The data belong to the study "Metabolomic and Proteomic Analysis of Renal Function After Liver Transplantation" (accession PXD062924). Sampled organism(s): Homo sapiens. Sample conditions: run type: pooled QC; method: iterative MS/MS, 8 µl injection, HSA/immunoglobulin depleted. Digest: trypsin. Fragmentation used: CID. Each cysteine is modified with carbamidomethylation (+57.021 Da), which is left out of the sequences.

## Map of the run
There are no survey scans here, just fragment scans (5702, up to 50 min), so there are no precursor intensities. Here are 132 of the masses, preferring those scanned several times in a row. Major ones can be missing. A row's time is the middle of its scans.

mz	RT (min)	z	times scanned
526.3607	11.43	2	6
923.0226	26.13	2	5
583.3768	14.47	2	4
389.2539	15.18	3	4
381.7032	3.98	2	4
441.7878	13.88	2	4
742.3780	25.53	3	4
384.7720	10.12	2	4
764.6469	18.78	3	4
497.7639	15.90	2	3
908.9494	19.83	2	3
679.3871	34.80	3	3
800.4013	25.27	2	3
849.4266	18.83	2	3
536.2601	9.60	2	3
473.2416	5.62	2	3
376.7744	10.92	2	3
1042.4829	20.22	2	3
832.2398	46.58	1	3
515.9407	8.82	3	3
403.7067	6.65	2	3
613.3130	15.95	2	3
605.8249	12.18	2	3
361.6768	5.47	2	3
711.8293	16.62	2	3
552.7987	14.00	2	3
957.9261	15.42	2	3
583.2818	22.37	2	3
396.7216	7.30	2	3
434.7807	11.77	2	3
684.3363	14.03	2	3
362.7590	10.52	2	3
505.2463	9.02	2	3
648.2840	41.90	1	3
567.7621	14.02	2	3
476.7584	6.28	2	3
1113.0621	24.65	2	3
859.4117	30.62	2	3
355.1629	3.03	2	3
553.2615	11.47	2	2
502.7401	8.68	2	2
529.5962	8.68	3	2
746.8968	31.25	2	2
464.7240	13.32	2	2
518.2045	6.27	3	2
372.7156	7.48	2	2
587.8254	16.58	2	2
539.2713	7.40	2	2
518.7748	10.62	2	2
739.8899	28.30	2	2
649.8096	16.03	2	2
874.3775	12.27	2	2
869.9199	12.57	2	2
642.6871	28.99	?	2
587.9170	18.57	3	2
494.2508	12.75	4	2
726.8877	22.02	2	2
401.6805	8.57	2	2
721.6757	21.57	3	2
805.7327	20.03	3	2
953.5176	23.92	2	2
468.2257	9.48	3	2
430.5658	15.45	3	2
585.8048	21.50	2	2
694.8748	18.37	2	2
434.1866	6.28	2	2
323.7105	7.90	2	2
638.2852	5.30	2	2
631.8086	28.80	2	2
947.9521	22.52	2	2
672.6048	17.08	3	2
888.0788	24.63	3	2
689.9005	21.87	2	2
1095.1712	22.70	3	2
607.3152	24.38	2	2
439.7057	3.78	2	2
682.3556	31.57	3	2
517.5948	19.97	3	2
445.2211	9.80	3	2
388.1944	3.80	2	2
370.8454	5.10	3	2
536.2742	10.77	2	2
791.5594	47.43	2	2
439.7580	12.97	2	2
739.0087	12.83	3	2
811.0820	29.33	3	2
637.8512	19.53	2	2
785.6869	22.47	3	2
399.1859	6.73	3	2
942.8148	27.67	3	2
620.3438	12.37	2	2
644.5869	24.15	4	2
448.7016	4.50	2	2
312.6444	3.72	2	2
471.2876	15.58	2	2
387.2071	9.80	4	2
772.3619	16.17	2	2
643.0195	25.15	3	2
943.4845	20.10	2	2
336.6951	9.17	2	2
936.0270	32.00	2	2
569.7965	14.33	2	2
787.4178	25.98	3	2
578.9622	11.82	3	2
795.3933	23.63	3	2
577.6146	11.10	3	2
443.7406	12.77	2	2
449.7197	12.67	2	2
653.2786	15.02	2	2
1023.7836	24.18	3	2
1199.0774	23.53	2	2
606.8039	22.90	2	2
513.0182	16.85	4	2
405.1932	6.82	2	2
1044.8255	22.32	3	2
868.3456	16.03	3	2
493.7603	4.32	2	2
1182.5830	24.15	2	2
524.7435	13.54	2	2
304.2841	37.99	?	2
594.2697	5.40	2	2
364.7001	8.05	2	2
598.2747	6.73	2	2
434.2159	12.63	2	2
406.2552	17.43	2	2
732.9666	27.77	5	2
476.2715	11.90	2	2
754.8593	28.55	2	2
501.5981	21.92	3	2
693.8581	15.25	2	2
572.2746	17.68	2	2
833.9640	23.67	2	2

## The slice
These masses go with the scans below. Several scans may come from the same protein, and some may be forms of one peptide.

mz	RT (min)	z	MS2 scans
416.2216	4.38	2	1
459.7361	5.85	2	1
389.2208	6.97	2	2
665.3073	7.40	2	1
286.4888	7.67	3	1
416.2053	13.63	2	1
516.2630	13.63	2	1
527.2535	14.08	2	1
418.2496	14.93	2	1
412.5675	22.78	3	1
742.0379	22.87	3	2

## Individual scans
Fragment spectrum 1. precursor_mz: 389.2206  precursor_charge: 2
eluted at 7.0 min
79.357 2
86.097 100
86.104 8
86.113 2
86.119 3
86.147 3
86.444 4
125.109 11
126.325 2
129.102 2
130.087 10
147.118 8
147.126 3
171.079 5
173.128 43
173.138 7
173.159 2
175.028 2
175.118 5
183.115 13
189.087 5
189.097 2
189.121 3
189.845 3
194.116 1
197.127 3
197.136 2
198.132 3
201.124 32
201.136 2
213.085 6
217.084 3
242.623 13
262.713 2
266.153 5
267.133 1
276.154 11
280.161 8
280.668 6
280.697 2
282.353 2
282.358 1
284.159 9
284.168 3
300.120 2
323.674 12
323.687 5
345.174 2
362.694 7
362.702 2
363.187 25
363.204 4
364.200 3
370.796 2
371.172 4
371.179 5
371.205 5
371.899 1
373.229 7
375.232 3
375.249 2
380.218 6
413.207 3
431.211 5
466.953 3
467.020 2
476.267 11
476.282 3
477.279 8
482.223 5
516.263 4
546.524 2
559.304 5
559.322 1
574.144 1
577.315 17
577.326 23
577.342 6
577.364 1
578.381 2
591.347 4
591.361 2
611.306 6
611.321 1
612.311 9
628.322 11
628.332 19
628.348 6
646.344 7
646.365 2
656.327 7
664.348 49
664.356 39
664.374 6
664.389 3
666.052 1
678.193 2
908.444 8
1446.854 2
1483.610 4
Peak assignments:
mz,ion
276.154,y2+ +EK
363.187,y3+ +S
476.267,y4+ +L
577.315,y5+ +T
664.348,y6+ +S
201.124,b2+ +LS
129.102,y1-H2O+
130.087,y1-NH3+
345.174,y3-H2O+
559.304,y5-H2O+
280.161,y5-H2O++
646.344,y6-H2O+
323.674,y6-H2O++
183.115,b2-H2O+
284.159,b3-H2O+
173.128,a2+
380.218,prec-H2O++
189.087,int. ST
431.211,int. TLSE
86.097,immonium L/I
Suggested sequence: LSTLSEK (99%)

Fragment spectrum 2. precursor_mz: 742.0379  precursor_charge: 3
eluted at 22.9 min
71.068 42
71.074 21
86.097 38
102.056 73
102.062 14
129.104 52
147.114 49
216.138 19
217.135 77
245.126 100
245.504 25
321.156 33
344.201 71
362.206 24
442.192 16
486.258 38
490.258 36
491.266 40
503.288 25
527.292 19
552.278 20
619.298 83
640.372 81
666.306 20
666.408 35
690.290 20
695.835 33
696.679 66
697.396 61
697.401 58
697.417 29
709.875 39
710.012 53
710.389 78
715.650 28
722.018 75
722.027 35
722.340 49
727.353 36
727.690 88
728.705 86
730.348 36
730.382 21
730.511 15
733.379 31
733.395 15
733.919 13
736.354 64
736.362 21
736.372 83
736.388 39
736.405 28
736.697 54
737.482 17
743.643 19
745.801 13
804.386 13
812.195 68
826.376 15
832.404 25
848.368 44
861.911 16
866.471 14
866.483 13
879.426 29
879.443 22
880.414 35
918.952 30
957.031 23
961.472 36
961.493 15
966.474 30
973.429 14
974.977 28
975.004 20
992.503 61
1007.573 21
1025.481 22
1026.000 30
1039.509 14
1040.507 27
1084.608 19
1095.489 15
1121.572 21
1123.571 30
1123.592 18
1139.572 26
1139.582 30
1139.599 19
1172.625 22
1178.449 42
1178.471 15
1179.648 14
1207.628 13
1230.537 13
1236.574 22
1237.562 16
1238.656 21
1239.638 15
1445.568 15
Peak assignments:
mz,ion
147.114,y1+ +K
503.288,y4+ +NLE
826.376,y6+ +WD(+21.98)
973.429,y7+ +F
1230.537,y9+ +QE
666.306,y10++ +T
527.292,b4+
640.372,b5+ +L
697.401,b6+ +G
974.977,b16++
1039.509,b17++ +E
129.104,y1-H2O+
486.258,y4-NH3+
966.474,b16-NH3++
736.362,prec-NH3+++
86.097,immonium L/I
102.056,immonium E
Suggested sequence: LREQLGPVTQEFWDNLEK plus a sodium ion in place of a proton (+21.982 Da), site not determined (40%)

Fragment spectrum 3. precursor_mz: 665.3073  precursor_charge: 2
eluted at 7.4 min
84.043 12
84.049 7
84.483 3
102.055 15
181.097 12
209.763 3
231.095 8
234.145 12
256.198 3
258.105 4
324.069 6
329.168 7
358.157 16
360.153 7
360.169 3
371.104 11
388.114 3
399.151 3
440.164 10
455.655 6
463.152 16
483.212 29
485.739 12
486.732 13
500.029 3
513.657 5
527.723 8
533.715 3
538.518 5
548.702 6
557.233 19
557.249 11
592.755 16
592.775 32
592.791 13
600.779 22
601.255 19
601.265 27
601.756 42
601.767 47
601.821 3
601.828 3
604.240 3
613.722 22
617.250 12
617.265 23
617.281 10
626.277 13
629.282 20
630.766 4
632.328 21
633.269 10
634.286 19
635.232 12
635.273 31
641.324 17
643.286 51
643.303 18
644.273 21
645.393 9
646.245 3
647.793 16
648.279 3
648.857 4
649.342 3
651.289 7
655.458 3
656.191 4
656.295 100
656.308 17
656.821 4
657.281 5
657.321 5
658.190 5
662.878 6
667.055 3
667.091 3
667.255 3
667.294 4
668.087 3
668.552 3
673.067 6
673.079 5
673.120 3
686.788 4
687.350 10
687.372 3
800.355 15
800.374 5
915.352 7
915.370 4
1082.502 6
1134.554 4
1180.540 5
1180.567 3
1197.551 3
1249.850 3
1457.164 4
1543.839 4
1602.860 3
Peak assignments:
mz,ion
234.145,y2+ +SK
644.273,y5+ +QE(+21.98)M
800.374,y6+ +R
485.739,y8++ +GL
600.779,y10++ +TE
231.095,b2+ +ET
483.212,b8++
1082.502,y9-NH3+
399.151,b4-H2O+
102.055,a1+
656.308,prec-H2O++
84.043,immonium E-H2O
Suggested sequence: ETEGLRQEMSK plus a sodium ion in place of a proton (+21.982 Da), site not determined (40%)

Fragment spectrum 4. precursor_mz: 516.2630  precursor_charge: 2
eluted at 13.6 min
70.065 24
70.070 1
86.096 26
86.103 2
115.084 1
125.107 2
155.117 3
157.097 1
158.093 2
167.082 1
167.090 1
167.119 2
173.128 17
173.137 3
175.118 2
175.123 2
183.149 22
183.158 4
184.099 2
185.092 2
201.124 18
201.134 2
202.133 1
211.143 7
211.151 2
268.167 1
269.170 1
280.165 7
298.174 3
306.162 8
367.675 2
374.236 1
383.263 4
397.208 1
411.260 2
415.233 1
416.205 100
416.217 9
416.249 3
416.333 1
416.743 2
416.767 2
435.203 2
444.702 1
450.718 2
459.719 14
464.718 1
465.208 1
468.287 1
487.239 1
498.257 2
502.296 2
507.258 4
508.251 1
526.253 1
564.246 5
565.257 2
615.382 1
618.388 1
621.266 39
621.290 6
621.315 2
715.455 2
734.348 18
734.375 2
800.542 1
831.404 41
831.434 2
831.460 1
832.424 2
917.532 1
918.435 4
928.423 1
Peak assignments:
mz,ion
175.118,y1+ +R
306.162,y2+ +M
435.203,y3+ +E
564.246,y4+ +E
621.266,y5+ +G
734.348,y6+ +L
367.675,y6++
831.404,y7+ +P
416.205,y7++
918.435,y8+ +S
459.719,y8++
201.124,b2+ +LS
298.174,b3+ +P
411.260,b4+ +L
468.287,b5+ +G
158.093,y1-NH3+
450.718,y8-H2O++
280.165,b3-H2O+
173.128,a2+
383.263,a4+
507.258,prec-H2O++
157.097,int. SP-CO
167.082,int. SP-H2O
183.149,int. PL-CO
185.092,int. SP
211.143,int. PL
268.167,int. PLG
397.208,int. PLGE
526.253,int. PLGEE
70.065,immonium P
86.096,immonium L/I
Suggested sequence: LSPLGEEMR (99%)

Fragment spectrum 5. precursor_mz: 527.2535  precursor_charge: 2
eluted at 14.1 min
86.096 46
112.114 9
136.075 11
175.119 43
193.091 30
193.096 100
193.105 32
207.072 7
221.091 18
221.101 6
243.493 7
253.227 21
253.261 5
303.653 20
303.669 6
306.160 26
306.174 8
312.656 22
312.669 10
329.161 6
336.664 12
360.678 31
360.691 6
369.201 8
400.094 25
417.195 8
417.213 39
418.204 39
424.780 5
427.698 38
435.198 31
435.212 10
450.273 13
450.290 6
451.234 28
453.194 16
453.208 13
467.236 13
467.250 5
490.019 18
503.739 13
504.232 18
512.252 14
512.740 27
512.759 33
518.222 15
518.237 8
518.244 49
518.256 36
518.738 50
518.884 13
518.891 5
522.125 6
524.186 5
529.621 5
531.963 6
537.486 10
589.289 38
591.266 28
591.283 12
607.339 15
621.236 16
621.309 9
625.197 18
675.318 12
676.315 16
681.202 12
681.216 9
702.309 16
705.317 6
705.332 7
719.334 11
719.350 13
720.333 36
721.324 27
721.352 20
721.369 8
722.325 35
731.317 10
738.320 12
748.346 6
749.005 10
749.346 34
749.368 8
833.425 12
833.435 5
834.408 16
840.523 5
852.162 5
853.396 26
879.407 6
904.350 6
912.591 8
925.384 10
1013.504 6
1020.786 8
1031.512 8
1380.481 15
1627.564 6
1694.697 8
Peak assignments:
mz,ion
175.119,y1+ +R
306.160,y2+ +M
435.198,y3+ +E
853.396,y7+
748.346,b7+
879.407,b8+ +M
417.195,y3-H2O+
738.320,y6-H2O+
450.273,b5-H2O+
518.244,prec-H2O++
518.738,prec-NH3++
86.096,immonium L/I
Suggested sequence: LSPLGEEMR plus a sodium ion in place of a proton (+21.982 Da), site not determined (25%)

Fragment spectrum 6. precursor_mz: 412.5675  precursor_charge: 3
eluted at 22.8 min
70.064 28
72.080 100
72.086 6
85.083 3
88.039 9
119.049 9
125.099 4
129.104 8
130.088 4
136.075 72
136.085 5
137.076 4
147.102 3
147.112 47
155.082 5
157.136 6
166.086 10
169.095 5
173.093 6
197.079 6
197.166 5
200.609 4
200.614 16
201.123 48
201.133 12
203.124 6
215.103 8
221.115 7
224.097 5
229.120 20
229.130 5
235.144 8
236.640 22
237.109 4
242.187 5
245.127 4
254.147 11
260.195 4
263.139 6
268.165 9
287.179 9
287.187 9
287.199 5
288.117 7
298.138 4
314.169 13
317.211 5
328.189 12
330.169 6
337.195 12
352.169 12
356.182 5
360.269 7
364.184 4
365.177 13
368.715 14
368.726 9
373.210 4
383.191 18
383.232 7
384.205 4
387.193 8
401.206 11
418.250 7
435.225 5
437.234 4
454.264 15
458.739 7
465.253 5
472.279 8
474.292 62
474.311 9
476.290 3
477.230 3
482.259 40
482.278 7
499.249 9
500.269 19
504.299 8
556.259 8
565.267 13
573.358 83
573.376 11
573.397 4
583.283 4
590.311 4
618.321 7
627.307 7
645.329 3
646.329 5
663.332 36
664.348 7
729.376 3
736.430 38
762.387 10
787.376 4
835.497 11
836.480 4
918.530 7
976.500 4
Peak assignments:
mz,ion
147.112,y1+ +K
260.195,y2+ +L
474.292,y4+ +DV
573.358,y5+ +V
287.187,y5++
736.430,y6+ +Y
368.715,y6++
835.497,y7+ +V
418.250,y7++
504.299,y9++ +AT
229.120,b2+ +DL
401.206,b4+ +AT
500.269,b5+ +V
663.332,b6+ +Y
976.500,b9+ +VDV
130.088,y1-NH3+
242.187,y2-H2O+
918.530,y8-H2O+
383.191,b4-H2O+
482.259,b5-H2O+
645.329,b6-H2O+
88.039,a1+
201.123,a2+
373.210,a4+
472.279,a5+
155.082,int. AT-H2O
173.093,int. AT
215.103,int. VD
235.144,int. VY-CO
263.139,int. VY
314.169,int. VDV
328.189,int. DVL
364.184,int. TVY
435.225,int. ATVY
72.080,immonium V
136.075,immonium Y
Suggested sequence: DLATVYVDVLK (99%)

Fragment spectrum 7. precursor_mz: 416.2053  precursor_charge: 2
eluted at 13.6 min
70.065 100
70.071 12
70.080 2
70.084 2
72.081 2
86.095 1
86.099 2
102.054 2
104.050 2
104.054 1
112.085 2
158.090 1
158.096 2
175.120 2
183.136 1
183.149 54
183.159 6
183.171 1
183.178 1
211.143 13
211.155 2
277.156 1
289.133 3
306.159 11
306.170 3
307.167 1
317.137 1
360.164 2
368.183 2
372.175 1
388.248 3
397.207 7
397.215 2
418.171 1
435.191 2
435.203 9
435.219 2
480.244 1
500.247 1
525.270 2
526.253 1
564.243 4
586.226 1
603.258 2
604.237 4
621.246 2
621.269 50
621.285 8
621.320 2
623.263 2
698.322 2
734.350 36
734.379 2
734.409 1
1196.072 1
Compared with scan 4, the neutral mass is about 200.12 Da lighter. Shared peaks include scan 4's y1+, y2+, y3+, y4+, y5+ and y6+. Shifted by that mass: scan 4's b4+ to 211.143 (b2+ here).
Peak assignments:
mz,ion
175.120,y1+ +R
306.159,y2+ +M
435.203,y3+ +E
564.243,y4+ +E
621.269,y5+ +G
734.350,y6+ +L
211.143,b2+ +PL
397.207,b4+ +GE
526.253,b5+ +E
158.090,y1-NH3+
289.133,y2-NH3+
418.171,y3-NH3+
603.258,y5-H2O+
604.237,y5-NH3+
183.149,a2+
70.065,immonium P
86.095,immonium L/I
102.054,immonium E
104.054,immonium M
Suggested sequence: PLGEEMR (99%)

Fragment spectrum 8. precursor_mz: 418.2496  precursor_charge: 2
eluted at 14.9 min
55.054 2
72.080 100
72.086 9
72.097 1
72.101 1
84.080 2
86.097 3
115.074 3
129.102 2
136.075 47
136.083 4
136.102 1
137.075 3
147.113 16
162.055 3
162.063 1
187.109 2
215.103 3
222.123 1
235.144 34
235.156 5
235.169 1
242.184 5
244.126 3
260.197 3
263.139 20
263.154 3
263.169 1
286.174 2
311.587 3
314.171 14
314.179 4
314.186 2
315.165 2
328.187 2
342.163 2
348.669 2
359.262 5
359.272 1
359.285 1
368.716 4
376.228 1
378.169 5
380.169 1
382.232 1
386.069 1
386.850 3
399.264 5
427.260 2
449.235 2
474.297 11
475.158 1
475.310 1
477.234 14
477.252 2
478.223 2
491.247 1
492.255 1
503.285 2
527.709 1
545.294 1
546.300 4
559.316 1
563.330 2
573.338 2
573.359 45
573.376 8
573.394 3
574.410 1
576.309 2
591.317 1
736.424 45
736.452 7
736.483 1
Against scan 6, the neutral mass is about 400.20 Da lighter. Shared peaks include scan 6's y1+, y2+, y4+, y5+, y6+ and y6++. Shifted by that mass: scan 6's b6+ to 263.139 (b2+ here), b9+ to 576.309 (b5+ here).
Peak assignments:
mz,ion
147.113,y1+ +K
260.197,y2+ +L
359.262,y3+ +V
474.297,y4+ +D
573.359,y5+ +V
736.424,y6+ +Y
368.716,y6++
263.139,b2+ +VY
477.234,b4+ +VD
576.309,b5+ +V
129.102,y1-H2O+
235.144,a2+
187.109,int. VD-CO
215.103,int. VD
314.171,int. VDV
328.187,int. DVL
378.169,int. YVD
72.080,immonium V
84.080,immonium K-NH3
86.097,immonium L/I
136.075,immonium Y
Suggested sequence: VYVDVLK (99%)

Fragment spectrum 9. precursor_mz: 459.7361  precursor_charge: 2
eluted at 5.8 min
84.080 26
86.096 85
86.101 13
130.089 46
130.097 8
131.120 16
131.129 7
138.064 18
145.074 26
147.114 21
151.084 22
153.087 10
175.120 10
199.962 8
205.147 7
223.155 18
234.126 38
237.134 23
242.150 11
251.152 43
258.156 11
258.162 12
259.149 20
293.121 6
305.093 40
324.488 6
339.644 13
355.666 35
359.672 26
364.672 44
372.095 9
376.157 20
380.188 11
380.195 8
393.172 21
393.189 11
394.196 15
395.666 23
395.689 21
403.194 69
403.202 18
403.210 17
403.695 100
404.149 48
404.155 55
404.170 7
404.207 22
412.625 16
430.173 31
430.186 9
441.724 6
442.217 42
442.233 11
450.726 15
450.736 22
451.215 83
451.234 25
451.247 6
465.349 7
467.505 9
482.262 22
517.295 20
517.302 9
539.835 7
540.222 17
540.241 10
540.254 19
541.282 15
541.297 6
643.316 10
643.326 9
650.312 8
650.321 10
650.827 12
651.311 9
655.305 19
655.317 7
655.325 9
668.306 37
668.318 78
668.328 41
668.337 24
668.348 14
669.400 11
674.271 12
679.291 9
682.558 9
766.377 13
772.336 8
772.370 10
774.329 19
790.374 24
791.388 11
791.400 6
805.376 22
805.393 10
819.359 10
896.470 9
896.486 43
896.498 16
Peak assignments:
mz,ion
147.114,y1+ +K
404.207,y3+ +QE
517.295,y4+ +L
259.149,y4++
668.318,y5+ +E(+21.98)
805.376,y6+ +H
403.194,y6++
251.152,b2+ +LH
643.316,b5+ +E(+21.98)LQ
772.370,b6+ +E
650.312,y5-H2O+
394.196,y6-H2O++
223.155,a2+
450.726,prec-H2O++
451.215,prec-NH3++
393.172,int. E(+21.98)LQ
84.080,immonium K-NH3
86.096,immonium L/I
Suggested sequence: LHELQEK + a sodium ion in place of a proton (+21.982 Da) (site open) (90%)

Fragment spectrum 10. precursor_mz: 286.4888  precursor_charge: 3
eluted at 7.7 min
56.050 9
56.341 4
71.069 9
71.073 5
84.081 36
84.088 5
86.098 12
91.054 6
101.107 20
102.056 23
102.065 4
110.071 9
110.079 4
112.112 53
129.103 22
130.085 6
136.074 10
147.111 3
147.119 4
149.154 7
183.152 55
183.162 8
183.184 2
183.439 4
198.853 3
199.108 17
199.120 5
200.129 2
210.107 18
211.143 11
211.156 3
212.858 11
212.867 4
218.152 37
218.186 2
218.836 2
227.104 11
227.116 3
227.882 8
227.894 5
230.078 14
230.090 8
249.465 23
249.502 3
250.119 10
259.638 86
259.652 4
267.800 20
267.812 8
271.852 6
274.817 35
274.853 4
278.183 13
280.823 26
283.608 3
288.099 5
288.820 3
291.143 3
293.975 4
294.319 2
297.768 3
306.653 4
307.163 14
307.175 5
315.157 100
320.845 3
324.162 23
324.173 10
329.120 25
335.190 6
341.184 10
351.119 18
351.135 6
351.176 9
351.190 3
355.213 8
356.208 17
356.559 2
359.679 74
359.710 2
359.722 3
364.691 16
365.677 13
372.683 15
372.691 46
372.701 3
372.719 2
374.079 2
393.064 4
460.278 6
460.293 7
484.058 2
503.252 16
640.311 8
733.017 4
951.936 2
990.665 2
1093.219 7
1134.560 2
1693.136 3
Peak assignments:
mz,ion
147.111,y1+ +K
218.152,y2+ +A
355.213,y3+ +H
259.638,y4++ +Y
324.162,y5++ +E
359.679,y6++ +A
211.143,b2+ +(+26.02)-LA
503.252,b4+ +EY
640.311,b5+ +H
129.103,y1-H2O+
130.085,y1-NH3+
315.157,y5-H2O++
112.112,a1+
183.152,a2+
84.081,immonium K-NH3
86.098,immonium L/I
101.107,immonium K
102.056,immonium E
110.071,immonium H
136.074,immonium Y
Suggested sequence: (+26.02)-LAEYHAK (90%)

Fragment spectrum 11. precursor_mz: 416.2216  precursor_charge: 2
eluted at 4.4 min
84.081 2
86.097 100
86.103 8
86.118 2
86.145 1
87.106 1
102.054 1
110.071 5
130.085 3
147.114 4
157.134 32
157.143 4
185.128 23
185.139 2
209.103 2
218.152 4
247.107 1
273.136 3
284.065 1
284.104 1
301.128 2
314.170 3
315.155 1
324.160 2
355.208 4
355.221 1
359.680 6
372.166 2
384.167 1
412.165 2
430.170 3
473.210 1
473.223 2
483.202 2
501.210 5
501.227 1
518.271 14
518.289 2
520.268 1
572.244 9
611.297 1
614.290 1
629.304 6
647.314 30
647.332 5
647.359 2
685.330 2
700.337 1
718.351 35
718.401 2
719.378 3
Compared with scan 10, the neutral mass is about 26.02 Da lighter. The peaks in common include that scan's y1+, y2+, y3+, y5++ and y6++. Moved by the same mass: that scan's b2+ to 185.128, b5+ to 614.290.
Peak assignments:
mz,ion
147.114,y1+ +K
218.152,y2+ +A
355.208,y3+ +H
518.271,y4+ +Y
647.314,y5+ +E
324.160,y5++
718.351,y6+ +A
359.680,y6++
185.128,b2+ +LA
314.170,b3+ +E
614.290,b5+ +YH
685.330,b6+ +A
130.085,y1-NH3+
629.304,y5-H2O+
315.155,y5-H2O++
700.337,y6-H2O+
157.134,a2+
209.103,int. HA
273.136,int. YH-CO
301.128,int. YH
372.166,int. YHA
430.170,int. EYH
501.210,int. AEYH
84.081,immonium K-NH3
86.097,immonium L/I
102.054,immonium E
110.071,immonium H
Suggested sequence: LAEYHAK (99%)

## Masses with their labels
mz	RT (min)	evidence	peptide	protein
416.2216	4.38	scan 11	LAEYHAK	APOA1
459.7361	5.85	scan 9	LHELQEK and a sodium ion in place of a proton (+21.982 Da), position not fixed by the fragments	APOA1
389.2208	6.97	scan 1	LSTLSEK	APOA1
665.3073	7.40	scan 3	ETEGLRQEMSK and a sodium ion in place of a proton (+21.982 Da), position not fixed by the fragments (only a guess)	APOA1, if the peptide is right
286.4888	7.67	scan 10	(+26.02)-LAEYHAK	APOA1
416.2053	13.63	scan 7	PLGEEMR	APOA1
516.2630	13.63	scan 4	LSPLGEEMR	APOA1
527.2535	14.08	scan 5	LSPLGEEMR and a sodium ion in place of a proton (+21.982 Da), position not fixed by the fragments (only a guess)	APOA1, if the peptide is right
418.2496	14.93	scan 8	VYVDVLK	APOA1
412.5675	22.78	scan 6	DLATVYVDVLK	APOA1
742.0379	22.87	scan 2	LREQLGPVTQEFWDNLEK with a sodium ion in place of a proton (+21.982 Da); the site is not settled (only a guess)	APOA1, if the peptide is right

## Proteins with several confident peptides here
- Scans 1, 4, 6, 7, 8, 9, 10 and 11: 7 peptides of Apolipoprotein A-I (APOA1, P02647). These scans cover residues 37-47, 158-173, 213-219 and 224-230 of its 267 residues. Scans 2, 3 and 5 may belong here too.